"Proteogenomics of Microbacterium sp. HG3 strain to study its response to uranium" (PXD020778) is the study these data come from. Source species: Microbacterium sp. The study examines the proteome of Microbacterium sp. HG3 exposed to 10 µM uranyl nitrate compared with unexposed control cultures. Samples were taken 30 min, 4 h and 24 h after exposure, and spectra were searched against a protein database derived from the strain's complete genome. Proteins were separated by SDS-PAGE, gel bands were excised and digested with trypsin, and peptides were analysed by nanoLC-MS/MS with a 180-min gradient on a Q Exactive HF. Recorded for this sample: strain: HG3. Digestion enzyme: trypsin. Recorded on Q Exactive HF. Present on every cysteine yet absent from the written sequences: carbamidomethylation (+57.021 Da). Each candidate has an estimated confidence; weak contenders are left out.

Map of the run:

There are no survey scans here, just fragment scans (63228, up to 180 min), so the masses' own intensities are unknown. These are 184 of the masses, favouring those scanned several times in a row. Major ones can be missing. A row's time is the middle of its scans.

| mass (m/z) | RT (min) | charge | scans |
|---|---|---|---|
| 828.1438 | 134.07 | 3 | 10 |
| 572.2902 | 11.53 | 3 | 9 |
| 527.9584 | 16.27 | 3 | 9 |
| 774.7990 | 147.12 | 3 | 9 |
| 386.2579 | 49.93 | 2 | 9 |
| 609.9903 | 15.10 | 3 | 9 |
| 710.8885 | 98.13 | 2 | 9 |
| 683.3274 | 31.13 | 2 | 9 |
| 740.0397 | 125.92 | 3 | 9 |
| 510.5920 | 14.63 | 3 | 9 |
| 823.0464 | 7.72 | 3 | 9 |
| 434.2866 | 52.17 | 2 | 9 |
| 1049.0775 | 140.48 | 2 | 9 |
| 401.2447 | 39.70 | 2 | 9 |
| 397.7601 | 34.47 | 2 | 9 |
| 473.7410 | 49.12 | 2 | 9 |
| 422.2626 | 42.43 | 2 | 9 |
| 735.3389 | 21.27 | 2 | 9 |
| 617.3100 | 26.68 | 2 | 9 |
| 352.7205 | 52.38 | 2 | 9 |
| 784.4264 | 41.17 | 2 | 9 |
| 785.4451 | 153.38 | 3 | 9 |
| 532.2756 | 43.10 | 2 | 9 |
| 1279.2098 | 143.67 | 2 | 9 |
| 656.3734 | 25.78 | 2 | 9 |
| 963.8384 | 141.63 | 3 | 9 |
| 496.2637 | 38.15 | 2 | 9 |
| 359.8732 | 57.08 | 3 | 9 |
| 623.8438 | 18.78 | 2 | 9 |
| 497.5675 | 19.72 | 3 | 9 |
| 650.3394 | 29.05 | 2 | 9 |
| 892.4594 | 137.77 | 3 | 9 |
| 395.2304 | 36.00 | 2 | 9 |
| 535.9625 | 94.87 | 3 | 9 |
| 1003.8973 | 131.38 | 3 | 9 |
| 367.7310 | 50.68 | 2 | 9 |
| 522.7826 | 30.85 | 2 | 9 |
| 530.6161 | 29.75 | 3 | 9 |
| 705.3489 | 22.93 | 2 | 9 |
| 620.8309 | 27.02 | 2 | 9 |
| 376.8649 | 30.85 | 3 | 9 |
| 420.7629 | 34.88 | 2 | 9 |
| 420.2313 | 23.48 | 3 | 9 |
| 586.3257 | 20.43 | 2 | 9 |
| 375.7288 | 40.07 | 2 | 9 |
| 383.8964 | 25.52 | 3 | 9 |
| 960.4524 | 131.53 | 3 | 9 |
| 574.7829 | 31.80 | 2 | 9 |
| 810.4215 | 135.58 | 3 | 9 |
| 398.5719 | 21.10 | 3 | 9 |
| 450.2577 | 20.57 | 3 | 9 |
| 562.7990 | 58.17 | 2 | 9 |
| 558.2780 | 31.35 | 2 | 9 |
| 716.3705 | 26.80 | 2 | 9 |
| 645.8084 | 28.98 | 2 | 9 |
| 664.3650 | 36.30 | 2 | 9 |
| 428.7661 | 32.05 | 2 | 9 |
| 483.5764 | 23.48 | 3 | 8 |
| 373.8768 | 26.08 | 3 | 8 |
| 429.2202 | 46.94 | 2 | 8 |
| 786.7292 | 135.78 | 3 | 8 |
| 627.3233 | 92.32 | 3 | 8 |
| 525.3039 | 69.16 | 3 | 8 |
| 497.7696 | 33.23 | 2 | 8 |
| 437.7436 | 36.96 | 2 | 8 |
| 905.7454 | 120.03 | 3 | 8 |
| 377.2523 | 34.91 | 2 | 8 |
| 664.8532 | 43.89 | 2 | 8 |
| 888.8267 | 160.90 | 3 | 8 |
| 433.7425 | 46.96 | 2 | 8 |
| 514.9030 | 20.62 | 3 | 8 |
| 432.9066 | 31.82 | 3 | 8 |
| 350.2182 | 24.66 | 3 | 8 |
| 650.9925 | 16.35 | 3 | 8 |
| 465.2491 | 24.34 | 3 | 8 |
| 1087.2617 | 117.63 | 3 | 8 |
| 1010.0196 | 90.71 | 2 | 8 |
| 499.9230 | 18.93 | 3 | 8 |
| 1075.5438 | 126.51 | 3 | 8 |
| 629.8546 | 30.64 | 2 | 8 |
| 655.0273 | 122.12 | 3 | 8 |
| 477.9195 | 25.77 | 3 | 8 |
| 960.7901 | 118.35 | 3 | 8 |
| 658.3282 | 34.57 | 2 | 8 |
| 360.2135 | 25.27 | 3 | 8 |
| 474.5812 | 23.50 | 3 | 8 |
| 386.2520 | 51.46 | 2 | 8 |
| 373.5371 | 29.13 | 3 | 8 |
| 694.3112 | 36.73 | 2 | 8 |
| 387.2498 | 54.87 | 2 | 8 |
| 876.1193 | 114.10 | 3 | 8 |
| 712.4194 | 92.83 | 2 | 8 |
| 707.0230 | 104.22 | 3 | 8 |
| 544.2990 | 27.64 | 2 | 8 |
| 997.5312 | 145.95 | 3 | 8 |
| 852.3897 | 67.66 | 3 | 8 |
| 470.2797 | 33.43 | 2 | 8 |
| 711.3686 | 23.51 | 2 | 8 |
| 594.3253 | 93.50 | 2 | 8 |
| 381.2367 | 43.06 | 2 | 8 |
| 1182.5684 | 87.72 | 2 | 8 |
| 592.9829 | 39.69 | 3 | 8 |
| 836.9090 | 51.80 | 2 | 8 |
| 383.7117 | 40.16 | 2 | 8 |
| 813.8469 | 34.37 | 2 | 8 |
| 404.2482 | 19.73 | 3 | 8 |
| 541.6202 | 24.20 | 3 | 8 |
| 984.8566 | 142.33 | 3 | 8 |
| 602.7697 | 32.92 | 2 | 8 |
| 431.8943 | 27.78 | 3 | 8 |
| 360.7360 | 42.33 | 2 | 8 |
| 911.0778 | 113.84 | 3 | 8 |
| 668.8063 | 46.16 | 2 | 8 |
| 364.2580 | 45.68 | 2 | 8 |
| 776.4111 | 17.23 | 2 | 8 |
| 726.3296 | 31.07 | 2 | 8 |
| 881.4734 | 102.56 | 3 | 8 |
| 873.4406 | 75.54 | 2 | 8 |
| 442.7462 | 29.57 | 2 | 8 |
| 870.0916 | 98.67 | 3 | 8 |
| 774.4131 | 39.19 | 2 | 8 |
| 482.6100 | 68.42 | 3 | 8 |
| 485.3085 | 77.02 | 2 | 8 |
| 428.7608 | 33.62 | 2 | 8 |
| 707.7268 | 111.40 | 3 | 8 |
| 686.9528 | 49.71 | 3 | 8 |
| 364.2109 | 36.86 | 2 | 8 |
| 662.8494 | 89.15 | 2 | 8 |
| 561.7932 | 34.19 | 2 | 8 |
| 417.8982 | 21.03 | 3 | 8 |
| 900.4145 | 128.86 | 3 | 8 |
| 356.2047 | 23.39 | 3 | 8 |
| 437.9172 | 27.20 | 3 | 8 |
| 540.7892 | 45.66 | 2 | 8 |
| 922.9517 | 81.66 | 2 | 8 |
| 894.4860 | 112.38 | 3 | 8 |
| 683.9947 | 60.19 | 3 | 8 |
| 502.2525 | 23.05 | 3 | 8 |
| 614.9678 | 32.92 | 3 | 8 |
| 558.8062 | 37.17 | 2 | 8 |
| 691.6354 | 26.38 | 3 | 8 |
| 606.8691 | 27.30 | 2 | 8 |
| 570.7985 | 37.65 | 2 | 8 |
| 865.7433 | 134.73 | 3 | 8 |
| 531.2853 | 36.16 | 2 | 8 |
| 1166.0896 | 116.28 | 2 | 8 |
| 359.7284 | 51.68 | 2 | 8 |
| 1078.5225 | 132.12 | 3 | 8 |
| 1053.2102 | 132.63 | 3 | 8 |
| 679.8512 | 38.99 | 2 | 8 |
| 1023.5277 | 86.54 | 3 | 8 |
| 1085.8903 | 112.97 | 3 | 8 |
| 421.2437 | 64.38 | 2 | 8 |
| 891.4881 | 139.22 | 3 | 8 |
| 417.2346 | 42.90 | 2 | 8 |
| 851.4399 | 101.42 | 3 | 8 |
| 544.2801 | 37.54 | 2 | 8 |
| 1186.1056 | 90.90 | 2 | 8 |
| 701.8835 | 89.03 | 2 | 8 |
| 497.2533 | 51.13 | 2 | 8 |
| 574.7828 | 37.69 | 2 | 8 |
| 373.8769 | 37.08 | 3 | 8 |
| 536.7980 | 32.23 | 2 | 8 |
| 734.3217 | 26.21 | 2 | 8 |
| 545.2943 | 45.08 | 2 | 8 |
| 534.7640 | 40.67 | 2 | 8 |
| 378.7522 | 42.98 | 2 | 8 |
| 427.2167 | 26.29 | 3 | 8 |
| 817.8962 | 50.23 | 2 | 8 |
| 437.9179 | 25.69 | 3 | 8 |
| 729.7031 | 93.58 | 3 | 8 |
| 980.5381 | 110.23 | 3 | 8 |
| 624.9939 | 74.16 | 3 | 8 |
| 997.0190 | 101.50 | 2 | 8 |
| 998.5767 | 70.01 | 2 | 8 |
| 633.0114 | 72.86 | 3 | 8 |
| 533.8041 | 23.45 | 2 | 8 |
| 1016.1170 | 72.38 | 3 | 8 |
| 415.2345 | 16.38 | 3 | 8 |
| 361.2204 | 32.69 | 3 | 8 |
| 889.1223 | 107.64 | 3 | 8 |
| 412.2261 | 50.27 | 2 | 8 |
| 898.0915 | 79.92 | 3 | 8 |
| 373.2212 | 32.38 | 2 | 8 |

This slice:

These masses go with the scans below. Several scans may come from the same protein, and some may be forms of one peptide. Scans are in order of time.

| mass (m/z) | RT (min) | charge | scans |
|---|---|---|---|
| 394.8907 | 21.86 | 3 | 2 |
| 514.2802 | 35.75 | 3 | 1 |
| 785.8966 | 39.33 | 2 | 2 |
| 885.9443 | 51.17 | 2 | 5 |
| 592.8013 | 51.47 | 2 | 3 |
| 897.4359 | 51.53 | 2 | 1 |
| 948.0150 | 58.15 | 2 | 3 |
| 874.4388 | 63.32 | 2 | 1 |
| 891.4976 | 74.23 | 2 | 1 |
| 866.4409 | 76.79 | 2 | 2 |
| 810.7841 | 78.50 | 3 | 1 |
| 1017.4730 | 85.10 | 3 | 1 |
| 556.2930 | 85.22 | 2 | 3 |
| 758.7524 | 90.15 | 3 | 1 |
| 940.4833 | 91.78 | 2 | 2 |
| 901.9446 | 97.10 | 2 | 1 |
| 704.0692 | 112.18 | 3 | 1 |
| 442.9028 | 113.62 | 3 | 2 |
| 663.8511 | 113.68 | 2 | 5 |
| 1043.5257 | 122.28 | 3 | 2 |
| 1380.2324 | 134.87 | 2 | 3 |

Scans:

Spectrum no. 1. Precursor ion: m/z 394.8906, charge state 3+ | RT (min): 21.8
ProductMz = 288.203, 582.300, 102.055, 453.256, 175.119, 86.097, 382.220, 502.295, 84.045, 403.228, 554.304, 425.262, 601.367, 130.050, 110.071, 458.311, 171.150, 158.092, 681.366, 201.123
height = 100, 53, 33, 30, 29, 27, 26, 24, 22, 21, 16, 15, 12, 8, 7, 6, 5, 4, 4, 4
Annotated peaks:
84.045	imm. E-H2O
86.097	imm. L/I
102.055	imm. E
158.092	y1-NH3
175.119	y1
288.203	y2
382.220	b4
403.228	y3
425.262	a5
453.256	b5
502.295	y4
554.304	a6
582.300	b6
601.367	y5
681.366	b7
Call: RAPGAEVVDIR (very high, 99%)

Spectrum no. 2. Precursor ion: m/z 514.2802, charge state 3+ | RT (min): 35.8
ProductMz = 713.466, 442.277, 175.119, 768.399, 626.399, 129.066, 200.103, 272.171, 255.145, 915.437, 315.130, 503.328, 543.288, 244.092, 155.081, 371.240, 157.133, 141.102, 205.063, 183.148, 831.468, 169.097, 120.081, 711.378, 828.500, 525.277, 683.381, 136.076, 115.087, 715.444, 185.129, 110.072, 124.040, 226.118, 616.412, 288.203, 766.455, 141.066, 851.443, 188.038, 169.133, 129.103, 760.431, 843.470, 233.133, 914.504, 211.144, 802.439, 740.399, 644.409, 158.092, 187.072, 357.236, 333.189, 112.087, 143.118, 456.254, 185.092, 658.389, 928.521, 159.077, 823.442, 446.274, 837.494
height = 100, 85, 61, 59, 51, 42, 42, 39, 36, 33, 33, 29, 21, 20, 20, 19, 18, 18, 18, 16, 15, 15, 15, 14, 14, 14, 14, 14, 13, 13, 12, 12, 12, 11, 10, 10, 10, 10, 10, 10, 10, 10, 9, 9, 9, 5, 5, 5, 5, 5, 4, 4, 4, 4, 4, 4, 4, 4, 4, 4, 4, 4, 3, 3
Annotated peaks:
112.087	imm. R-NH3
158.092	y1-NH3
175.119	y1
226.118	internal PAG
255.145	y2-NH3
272.171	y2
371.240	y3
442.277	y4
456.254	b4
525.277	b5-H2O
543.288	b5
626.399	y6
683.381	a7
711.378	b7
740.399	a8
766.455	y8-CH4SO
768.399	b8
837.494	y9-CH4SO
915.437	b9
Call: GRELSPAGM[Oxidation]LAAVPR (very high, 99%)
Likely interfering peptide: VPASNLLGTR (2+), giving y3 333.189, y4 446.274, y7 760.431, y8 831.468, y9 928.521

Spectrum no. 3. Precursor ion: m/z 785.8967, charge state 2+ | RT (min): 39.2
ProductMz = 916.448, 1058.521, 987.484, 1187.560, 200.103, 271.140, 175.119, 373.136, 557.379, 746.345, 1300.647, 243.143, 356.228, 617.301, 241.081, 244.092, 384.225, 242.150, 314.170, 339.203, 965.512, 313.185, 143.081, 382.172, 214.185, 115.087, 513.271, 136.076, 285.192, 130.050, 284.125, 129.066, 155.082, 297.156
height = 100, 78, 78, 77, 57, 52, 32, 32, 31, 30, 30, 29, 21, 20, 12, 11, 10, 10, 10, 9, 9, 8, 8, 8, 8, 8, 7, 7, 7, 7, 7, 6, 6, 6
Annotated peaks:
115.087	a2
129.066	internal AG
143.081	b2
175.119	y1
200.103	b3
242.150	internal GAL
243.143	a4
271.140	b4
313.185	internal AGAL
314.170	internal ALE
356.228	a5
384.225	b5
513.271	b6
617.301	y5
746.345	y6
916.448	y8
987.484	y9
1058.521	y10
1187.560	y11
1300.647	y12
Call: AAGALEAAGLEEQNAR (very high, 99%)

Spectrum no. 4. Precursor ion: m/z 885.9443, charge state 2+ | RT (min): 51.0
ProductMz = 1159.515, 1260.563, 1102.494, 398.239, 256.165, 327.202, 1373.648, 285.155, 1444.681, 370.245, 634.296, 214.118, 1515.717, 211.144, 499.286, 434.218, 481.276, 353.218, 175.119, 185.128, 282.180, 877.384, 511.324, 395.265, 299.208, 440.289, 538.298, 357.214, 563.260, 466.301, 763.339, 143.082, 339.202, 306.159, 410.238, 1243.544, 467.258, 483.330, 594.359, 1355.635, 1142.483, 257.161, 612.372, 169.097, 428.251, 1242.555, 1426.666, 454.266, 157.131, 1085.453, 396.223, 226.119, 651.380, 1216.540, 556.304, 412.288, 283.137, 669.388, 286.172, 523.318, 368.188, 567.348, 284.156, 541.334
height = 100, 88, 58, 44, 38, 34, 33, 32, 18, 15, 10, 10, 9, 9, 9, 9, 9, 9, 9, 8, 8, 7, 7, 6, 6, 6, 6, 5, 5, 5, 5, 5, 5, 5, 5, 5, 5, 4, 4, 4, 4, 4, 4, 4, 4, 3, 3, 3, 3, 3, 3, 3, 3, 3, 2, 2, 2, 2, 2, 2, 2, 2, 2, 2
Annotated peaks:
143.082	b2
175.119	y1
185.128	internal AI
226.119	internal PQ
256.165	b3
299.208	a4
306.159	y2
327.202	b4
357.214	internal AALT
370.245	a5
398.239	b5
434.218	y3
483.330	a6
511.324	b6
563.260	y4
594.359	b7-H2O
612.372	b7
634.296	y5
651.380	b8-H2O
669.388	b8
763.339	y6
877.384	y7
1102.494	y9
1142.483	y10-NH3
1159.515	y10
1242.555	y11-H2O
1243.544	y11-NH3
1260.563	y11
1355.635	y12-H2O
1373.648	y12
1426.666	y13-H2O
1444.681	y13
1515.717	y14
Call: AAIAALTGPQNEAEQMR (very high, 99%)

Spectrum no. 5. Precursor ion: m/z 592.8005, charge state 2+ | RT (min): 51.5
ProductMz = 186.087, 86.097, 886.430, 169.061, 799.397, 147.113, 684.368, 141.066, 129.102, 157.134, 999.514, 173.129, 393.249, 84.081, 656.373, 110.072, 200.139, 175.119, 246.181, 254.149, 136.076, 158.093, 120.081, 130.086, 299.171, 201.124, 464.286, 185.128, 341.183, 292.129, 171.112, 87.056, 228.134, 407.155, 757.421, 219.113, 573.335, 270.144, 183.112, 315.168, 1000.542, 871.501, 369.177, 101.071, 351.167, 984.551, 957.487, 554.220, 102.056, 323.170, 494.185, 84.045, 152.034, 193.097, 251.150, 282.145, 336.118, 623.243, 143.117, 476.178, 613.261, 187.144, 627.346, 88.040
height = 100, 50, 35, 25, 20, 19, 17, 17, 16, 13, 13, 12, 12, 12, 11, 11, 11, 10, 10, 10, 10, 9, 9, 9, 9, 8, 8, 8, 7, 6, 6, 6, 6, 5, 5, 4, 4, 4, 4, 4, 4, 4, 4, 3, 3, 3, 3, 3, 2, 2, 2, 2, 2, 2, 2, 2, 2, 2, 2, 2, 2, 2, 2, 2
Annotated peaks:
84.081	imm. K-NH3
86.097	imm. L/I
87.056	imm. N
88.040	imm. D
120.081	imm. F
129.102	y1-H2O
130.086	y1-NH3
136.076	imm. Y
147.113	y1
158.093	a2
169.061	b2-NH3
173.129	internal LS-CO
183.112	internal LS-H2O
186.087	b2
200.139	internal NL-CO
201.124	internal LS
219.113	internal AF
228.134	internal NL
246.181	y2
282.145	b3-NH3
292.129	internal GYA
299.171	b3
315.168	internal NLS
336.118	internal DGY
369.177	b4-NH3
393.249	y3
407.155	internal DGYA
464.286	y4
627.346	y5
684.368	y6
799.397	y7
886.430	y8
999.514	y9
Call: ANLSDGYAFVK (very high, 99%)

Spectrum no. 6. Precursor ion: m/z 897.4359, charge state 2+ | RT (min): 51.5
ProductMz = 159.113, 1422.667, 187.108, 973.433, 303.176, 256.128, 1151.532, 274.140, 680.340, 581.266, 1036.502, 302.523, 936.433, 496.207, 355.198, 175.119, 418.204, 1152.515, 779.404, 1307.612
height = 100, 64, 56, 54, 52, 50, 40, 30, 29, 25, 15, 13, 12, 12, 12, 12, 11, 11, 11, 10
Annotated peaks:
159.113	a2
175.119	y1
187.108	b2
256.128	b3-H2O
274.140	b3
303.176	y3
355.198	b4-H2O
418.204	y4
581.266	y5
680.340	y6
779.404	y7
1036.502	y9
1151.532	y10
1307.612	y12
Call: SVSVNGVDQEVVYDGAR (very high, 99%)

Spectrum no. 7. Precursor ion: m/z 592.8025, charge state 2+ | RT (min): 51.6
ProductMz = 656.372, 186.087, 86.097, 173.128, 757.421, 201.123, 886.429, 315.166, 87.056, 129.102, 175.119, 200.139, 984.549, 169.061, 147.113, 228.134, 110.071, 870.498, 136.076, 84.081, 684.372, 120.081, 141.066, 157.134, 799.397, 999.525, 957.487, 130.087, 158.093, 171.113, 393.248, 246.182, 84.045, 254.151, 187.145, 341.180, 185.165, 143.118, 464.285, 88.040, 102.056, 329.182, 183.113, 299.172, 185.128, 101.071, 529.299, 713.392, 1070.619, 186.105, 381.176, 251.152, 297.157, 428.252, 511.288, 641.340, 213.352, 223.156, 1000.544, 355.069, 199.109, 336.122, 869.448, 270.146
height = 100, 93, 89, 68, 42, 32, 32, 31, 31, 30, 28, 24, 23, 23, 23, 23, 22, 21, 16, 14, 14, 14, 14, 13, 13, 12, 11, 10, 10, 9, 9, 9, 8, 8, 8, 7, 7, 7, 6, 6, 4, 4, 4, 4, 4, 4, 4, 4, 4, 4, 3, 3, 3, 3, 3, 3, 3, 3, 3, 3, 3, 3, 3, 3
The same precursor as scan 5 and at about the same time. The peaks in common include scan 5's y1, y2, y3, y4, y6, y7, y8 and y9.
Annotated peaks:
84.081	imm. K-NH3
86.097	imm. L/I
87.056	imm. N
88.040	imm. D
120.081	imm. F
129.102	y1-H2O
130.087	y1-NH3
136.076	imm. Y
147.113	y1
158.093	a2
169.061	b2-NH3
186.087	b2
246.182	y2
297.157	internal NLS-H2O
299.172	b3
315.166	internal NLS
393.248	y3
464.285	y4
684.372	y6
799.397	y7
886.429	y8
999.525	y9
Call: ANLSDGYAFVK (very high, 99%)

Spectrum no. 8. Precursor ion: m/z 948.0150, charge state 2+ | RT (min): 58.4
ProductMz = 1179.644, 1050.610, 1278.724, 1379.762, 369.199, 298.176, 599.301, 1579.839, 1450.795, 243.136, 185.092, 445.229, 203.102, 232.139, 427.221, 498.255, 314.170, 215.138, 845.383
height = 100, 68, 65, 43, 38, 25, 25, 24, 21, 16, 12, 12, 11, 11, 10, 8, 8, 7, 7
Annotated peaks:
185.092	b2-H2O
203.102	b2
215.138	internal TI
232.139	y2
298.176	b3-H2O
314.170	internal IEA
369.199	y3
427.221	b4-H2O
445.229	b4
498.255	b5-H2O
599.301	b6-H2O
1050.610	y10
1179.644	y11
1278.724	y12
1379.762	y13
1450.795	y14
1579.839	y15
Call: TTIEATVETPGTILVHGR (very high, 99%)

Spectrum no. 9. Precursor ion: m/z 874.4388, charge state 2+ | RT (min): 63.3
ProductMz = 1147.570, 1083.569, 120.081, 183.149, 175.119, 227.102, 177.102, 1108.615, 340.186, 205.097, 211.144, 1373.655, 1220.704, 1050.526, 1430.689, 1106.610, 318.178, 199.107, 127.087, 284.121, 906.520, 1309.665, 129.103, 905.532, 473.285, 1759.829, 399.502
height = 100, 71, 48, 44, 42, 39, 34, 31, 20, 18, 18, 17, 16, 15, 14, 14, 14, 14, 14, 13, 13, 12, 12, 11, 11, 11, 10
Annotated peaks:
120.081	imm. F
175.119	y1
177.102	a2
199.107	internal PE-CO
205.097	b2
227.102	internal PE
284.121	internal GPE
318.178	b3
473.285	y4
1050.526	y9
1147.570	y10
1309.665	y12-CH4SO
1373.655	y12
1430.689	y13
Call: GFLGPEPSTEM[Oxidation]IAQVR (high, 90%)

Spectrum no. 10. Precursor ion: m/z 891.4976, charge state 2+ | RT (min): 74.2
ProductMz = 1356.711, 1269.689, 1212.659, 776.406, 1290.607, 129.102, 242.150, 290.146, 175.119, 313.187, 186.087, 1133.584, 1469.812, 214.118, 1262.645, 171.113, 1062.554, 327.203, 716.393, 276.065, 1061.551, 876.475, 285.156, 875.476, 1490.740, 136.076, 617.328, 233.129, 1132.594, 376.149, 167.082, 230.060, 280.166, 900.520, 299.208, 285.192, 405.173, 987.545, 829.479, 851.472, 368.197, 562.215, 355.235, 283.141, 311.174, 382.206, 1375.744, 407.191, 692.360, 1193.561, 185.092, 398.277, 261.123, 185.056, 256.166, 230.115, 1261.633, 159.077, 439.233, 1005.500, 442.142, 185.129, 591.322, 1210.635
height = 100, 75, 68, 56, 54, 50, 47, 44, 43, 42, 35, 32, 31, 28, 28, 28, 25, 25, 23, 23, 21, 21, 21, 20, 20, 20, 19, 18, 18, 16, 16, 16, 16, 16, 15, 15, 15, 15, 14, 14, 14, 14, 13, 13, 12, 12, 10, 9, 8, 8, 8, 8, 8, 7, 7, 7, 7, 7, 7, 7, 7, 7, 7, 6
Annotated peaks:
159.077	internal SA
171.113	b2
175.119	y1
185.129	internal AL
214.118	internal AAA
242.150	b3
256.166	internal AAL
283.141	internal GPQ
285.192	a4
290.146	y2
313.187	b4
327.203	internal AAAL
405.173	y3
617.328	y5
716.393	y6
829.479	y7
900.520	y8
987.545	y9
1212.659	y11
1269.689	y12
1356.711	y13
Call: VAAALSGPQSAIVLVDDR (high, 90%)

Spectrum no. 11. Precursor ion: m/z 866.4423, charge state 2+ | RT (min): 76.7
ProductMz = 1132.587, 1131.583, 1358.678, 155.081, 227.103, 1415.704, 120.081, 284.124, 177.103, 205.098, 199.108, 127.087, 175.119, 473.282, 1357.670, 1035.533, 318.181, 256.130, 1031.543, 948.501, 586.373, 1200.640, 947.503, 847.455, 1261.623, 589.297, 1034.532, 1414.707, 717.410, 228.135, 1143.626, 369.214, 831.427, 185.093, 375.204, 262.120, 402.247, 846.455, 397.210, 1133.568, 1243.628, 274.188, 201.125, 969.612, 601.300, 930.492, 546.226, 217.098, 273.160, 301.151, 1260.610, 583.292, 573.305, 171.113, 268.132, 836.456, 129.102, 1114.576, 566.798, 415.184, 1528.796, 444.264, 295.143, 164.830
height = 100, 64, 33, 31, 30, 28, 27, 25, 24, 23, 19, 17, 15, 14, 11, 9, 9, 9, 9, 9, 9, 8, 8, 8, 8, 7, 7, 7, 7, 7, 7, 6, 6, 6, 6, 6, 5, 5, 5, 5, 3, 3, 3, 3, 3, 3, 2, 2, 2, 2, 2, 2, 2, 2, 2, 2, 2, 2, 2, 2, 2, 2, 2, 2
Compared with scan 9, the neutral mass is about 15.99 Da lighter. Shared peaks include that scan's b2, b3, y1 and y4. Moved by the same mass: scan 9's y9 to 1034.532, y10 to 1131.583, y12 to 1357.670, y13 to 1414.707.
Annotated peaks:
120.081	imm. F
175.119	y1
177.103	a2
205.098	b2
274.188	y2
284.124	internal GPE
318.181	b3
375.204	b4
397.210	internal LGPE
402.247	y3
415.184	internal EPST
473.282	y4
546.226	internal PSTEM
573.305	a6
583.292	b6-H2O
586.373	y5
601.300	b6
717.410	y6
846.455	y7
947.503	y8
948.501	y8 M+1
1034.532	y9
1114.576	y10-NH3
1131.583	y10
1260.610	y11
1357.670	y12
1414.707	y13
Call: GFLGPEPSTEMIAQVR (very high, 99%)

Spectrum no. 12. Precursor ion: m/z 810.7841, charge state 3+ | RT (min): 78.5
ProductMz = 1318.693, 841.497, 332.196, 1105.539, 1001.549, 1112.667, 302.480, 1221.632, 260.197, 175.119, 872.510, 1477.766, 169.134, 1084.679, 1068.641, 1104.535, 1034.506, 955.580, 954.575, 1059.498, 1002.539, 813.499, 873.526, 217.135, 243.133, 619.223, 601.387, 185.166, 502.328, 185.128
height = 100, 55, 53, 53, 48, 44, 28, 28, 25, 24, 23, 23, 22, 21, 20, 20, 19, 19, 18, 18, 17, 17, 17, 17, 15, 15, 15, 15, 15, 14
Annotated peaks:
185.128	internal AL
243.133	internal LE
260.197	y2
332.196	internal FAL
502.328	y4
601.387	y5
841.497	b8
872.510	y8
954.575	b9
955.580	b9 M+1
1001.549	y9
1112.667	b11
1221.632	y11
1318.693	y12
Call: RKAPGFALLGTPGYEGDVVLELK (high, 90%)

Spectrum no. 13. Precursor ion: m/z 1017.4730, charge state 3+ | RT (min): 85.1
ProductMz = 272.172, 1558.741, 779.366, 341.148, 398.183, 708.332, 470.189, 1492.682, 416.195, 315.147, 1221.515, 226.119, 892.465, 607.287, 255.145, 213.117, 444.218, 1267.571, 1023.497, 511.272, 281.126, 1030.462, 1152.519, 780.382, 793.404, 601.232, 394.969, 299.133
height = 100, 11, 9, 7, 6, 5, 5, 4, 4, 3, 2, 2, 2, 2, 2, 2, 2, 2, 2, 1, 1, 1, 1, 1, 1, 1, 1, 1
Annotated peaks:
226.119	internal PGA
255.145	y2-NH3
272.172	y2
315.147	b3
341.148	internal GEPG
398.183	b4-H2O
416.195	b4
444.218	y4
470.189	internal PGADE
511.272	b5-H2O
601.232	internal PGADEM
607.287	y5
708.332	y6
779.366	y7
892.465	y8
1023.497	y9
1267.571	y11
1492.682	y14
1558.741	b15
Call: AGWTIATQAFHSTGEPGADEMLATYGDPR (high, 90%)

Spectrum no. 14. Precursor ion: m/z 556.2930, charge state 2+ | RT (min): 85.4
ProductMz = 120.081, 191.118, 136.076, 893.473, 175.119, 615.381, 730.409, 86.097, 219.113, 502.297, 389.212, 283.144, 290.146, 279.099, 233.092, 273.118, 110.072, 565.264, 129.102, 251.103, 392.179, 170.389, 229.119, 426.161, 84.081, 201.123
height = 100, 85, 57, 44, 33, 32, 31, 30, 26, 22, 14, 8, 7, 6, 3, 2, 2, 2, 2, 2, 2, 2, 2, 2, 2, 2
Annotated peaks:
86.097	imm. L/I
120.081	imm. F
136.076	imm. Y
175.119	y1
191.118	a2
201.123	internal DL-CO
219.113	b2
229.119	internal DL
251.103	internal YD-CO
273.118	y2-NH3
279.099	internal YD
290.146	y2
389.212	y3
392.179	internal YDL
502.297	y4
615.381	y5
730.409	y6
893.473	y7
Call: AFYDLLVDR (very high, 99%)

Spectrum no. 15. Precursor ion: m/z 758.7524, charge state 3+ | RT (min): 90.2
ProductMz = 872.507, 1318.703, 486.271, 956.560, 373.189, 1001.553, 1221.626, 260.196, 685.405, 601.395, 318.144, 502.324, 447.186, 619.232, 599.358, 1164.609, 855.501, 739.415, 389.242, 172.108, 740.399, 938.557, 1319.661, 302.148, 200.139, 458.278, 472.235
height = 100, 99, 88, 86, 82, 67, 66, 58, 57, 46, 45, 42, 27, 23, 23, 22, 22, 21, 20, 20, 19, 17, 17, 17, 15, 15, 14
Relative to scan 12, this peptide measures about 156.10 Da lighter. Shared peaks include that scan's y2, y4, y5, y8, y9, y11 and y12. Shifted by that mass: scan 12's b8 to 685.405 (b7 here), b11 to 956.560 (b10 here).
Annotated peaks:
200.139	b2
260.196	y2
302.148	internal PGF
318.144	internal PGY
373.189	internal APGF
389.242	y3
447.186	internal PGYE
486.271	internal PGFAL
502.324	y4
599.358	internal PGFALL
601.395	y5
619.232	internal PGYEGD
685.405	b7
855.501	b9
872.507	y8
938.557	b10-H2O
956.560	b10
1001.553	y9
1164.609	y10
1221.626	y11
1318.703	y12
Call: KAPGFALLGTPGYEGDVVLELK (very high, 99%)

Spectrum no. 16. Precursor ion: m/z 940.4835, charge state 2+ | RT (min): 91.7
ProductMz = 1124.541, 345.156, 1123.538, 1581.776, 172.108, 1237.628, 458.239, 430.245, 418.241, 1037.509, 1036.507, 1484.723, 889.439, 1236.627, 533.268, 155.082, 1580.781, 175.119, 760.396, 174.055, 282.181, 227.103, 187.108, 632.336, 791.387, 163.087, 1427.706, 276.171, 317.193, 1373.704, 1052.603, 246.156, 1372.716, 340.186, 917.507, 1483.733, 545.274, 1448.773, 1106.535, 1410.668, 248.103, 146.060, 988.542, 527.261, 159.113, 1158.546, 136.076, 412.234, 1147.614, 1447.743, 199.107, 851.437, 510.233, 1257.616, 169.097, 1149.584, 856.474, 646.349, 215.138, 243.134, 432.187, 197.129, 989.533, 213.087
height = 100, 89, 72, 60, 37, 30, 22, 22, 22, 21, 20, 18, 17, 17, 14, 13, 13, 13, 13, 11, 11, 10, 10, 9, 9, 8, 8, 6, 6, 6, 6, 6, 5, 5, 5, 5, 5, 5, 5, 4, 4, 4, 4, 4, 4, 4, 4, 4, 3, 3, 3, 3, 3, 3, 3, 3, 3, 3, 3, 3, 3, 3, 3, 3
Annotated peaks:
159.113	a2
169.097	b2-H2O
175.119	y1
187.108	b2
246.156	y2
282.181	b3-H2O
317.193	y3
345.156	internal PGW[Trp->Kynurenin]
418.241	y4
458.239	internal IPGW[Trp->Kynurenin]
533.268	y5
545.274	internal PGW[Trp->Kynurenin]IS
632.336	y6
760.396	y7
889.439	y8
1036.507	y9
1037.509	y9 M+1
1123.538	y10
1124.541	y10 M+1
1236.627	y11
1580.781	y14
Call: VSIPGW[Trp->Kynurenin]ISFEQVDTAAR (high, 90%)

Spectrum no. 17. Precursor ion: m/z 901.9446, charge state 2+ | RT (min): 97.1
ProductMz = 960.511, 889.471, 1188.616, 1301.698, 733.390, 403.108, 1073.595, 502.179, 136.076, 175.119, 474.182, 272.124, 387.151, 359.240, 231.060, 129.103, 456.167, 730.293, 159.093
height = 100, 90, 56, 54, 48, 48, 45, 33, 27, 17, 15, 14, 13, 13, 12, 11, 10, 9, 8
Annotated peaks:
175.119	y1
231.060	b2
272.124	internal DGV
359.240	y3
387.151	internal DDGV
403.108	b4
474.182	a5
502.179	b5
730.293	b7
733.390	y7
889.471	y9
960.511	y10
1073.595	y11
1188.616	y12
1301.698	y13
Call: DDDGVLDIAGVSATDLAR (very high, 99%)

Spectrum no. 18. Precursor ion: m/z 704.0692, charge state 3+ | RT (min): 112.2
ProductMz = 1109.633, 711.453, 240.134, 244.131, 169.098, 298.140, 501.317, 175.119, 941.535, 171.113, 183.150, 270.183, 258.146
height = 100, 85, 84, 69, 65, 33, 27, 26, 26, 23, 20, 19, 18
Annotated peaks:
169.098	internal PA
171.113	internal VA
175.119	y1
240.134	b3-H2O
258.146	b3
270.183	internal VVA
298.140	internal PAE
501.317	y5
711.453	y7
941.535	y9
1109.633	y11
Call: ASVVFDVVALPAETPLIAAAR (high, 90%)

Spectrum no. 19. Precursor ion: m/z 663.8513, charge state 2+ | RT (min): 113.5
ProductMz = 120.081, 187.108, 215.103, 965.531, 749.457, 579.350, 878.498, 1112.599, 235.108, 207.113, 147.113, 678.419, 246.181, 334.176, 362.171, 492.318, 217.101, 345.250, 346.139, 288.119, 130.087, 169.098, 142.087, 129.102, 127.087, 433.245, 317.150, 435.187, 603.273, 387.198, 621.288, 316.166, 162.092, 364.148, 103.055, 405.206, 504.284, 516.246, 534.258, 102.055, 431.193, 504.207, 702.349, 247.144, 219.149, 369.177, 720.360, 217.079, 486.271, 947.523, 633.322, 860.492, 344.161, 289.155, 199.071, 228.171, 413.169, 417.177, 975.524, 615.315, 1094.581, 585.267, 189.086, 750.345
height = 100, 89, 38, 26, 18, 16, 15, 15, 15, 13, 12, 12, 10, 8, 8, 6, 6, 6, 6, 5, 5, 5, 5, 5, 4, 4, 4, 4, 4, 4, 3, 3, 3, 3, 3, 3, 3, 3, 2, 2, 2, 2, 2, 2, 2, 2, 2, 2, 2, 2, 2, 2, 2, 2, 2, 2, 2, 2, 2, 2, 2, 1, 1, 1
Annotated peaks:
102.055	imm. E
120.081	imm. F
129.102	y1-H2O
130.087	y1-NH3
147.113	y1
187.108	a2
207.113	internal FS-CO
215.103	b2
219.149	internal VF-CO
228.171	y2-H2O
235.108	internal FS
246.181	y2
247.144	internal VF
288.119	internal SEA
334.176	a3
344.161	b3-H2O
345.250	y3
346.139	internal FSE-H2O
362.171	b3
364.148	internal FSE
431.193	b4-H2O
433.245	internal VSFV
435.187	internal FSEA
492.318	y4
579.350	y5
678.419	y6
749.457	y7
860.492	y8-H2O
878.498	y8
947.523	y9-H2O
965.531	y9
1094.581	y10-H2O
1112.599	y10
Call: DVFSEAVSFVVK (very high, 99%)

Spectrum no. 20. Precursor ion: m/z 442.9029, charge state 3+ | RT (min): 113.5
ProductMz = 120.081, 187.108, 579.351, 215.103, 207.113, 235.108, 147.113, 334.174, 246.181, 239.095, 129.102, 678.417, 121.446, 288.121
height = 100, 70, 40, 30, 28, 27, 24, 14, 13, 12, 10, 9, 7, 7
Same neutral mass as scan 19, at another charge and at about the same time. Shared peaks include that scan's b2, y1, y2, y5 and y6.
Annotated peaks:
120.081	imm. F
129.102	y1-H2O
147.113	y1
187.108	a2
207.113	internal FS-CO
215.103	b2
235.108	internal FS
246.181	y2
288.121	internal SEA
334.174	a3
579.351	y5
678.417	y6
Call: DVFSEAVSFVVK (high, 90%)

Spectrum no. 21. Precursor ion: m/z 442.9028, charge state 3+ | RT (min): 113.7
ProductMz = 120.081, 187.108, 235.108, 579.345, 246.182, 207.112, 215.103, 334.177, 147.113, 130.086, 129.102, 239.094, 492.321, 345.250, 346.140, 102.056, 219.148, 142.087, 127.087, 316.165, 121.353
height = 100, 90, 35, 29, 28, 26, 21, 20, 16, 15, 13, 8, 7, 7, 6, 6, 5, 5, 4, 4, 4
Same precursor as scan 20 and at about the same time. The peaks in common include scan 20's b2, y1, y2 and y5.
Annotated peaks:
102.056	imm. E
120.081	imm. F
129.102	y1-H2O
130.086	y1-NH3
147.113	y1
187.108	a2
207.112	internal FS-CO
215.103	b2
235.108	internal FS
246.182	y2
334.177	a3
345.250	y3
492.321	y4
579.345	y5
Call: DVFSEAVSFVVK (very high, 99%)

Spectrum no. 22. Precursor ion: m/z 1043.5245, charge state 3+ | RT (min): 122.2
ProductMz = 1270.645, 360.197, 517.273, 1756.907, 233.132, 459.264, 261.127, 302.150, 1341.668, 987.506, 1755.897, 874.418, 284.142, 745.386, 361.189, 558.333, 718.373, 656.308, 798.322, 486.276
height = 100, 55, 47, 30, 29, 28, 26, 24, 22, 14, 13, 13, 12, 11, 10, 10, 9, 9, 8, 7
Annotated peaks: no assignments
Call: none found

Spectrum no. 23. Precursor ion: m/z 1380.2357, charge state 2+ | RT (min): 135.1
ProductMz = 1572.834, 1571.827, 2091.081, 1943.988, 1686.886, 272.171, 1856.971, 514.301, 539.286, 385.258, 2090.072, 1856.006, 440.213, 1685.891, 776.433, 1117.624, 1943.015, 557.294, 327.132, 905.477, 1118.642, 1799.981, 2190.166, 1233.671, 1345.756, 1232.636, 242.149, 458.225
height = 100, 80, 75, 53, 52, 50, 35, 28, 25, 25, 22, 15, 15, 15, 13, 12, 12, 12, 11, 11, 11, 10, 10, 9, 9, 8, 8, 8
Annotated peaks:
242.149	internal AGL
272.171	y2
385.258	y3
440.213	b5-H2O
458.225	b5
514.301	y4
776.433	y6
905.477	y7
1117.624	y9
1232.636	y10
1345.756	y11
1571.827	y13
1572.834	y13 M+1
1685.891	y14
1856.006	y16
1943.015	y17
2090.072	y18
Call: LSEAGLVFSGLNPELDLVEYVELPR (high, 95%)

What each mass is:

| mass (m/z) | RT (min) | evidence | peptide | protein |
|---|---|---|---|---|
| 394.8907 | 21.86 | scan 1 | RAPGAEVVDIR | - |
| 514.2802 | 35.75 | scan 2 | GRELSPAGM[Oxidation]LAAVPR | hisD |
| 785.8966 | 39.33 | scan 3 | AAGALEAAGLEEQNAR | - |
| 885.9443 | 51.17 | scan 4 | AAIAALTGPQNEAEQMR | - |
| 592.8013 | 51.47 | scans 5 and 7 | ANLSDGYAFVK | smpB |
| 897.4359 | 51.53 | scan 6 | SVSVNGVDQEVVYDGAR | - |
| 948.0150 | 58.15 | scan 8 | TTIEATVETPGTILVHGR | Beta sliding clamp (A0A4Y4B4R4) |
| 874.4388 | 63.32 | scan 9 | GFLGPEPSTEM[Oxidation]IAQVR | - |
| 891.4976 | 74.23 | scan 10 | VAAALSGPQSAIVLVDDR | hisD |
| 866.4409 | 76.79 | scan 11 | GFLGPEPSTEMIAQVR | - |
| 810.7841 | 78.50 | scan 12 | RKAPGFALLGTPGYEGDVVLELK | obg |
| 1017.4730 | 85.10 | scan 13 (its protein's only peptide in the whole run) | AGWTIATQAFHSTGEPGADEMLATYGDPR | Glycoside hydrolase family 1 protein (A0AAD3X3M7) (rests on one peptide) |
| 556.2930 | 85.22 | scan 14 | AFYDLLVDR | - |
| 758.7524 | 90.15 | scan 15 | KAPGFALLGTPGYEGDVVLELK | obg |
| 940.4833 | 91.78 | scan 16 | VSIPGW[Trp->Kynurenin]ISFEQVDTAAR | HU family DNA-binding protein (A0ACD4B633) |
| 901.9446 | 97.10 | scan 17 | DDDGVLDIAGVSATDLAR | - |
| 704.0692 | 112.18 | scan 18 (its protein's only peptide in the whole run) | ASVVFDVVALPAETPLIAAAR | Shikimate 5-dehydrogenase (A0AAJ5VBH3) (rests on one peptide) |
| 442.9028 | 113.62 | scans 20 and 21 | DVFSEAVSFVVK | Beta sliding clamp (A0A4Y4B4R4) |
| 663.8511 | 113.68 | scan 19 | DVFSEAVSFVVK | Beta sliding clamp (A0A4Y4B4R4) |
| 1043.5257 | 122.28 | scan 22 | unlabelled | - |
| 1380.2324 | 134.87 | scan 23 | LSEAGLVFSGLNPELDLVEYVELPR | - |

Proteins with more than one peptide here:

- Scans 2 and 10: 2 peptides of Histidinol dehydrogenase (hisD, A0AAD3X611, Microbacterium maritypicum). These scans cover residues 8-22 and 301-318 of its 434 residues.
- Scans 8, 19, 20 and 21: 2 peptides of Beta sliding clamp (MLI01_01620, A0A4Y4B4R4, Microbacterium maritypicum). These scans cover residues 8-19 and 55-72 of its 380 residues.
- Scans 12 and 15: 2 peptides of GTPase Obg (obg, A0A4Y3QMS2, Microbacterium testaceum). These scans cover residues 135-157 of its 514 residues.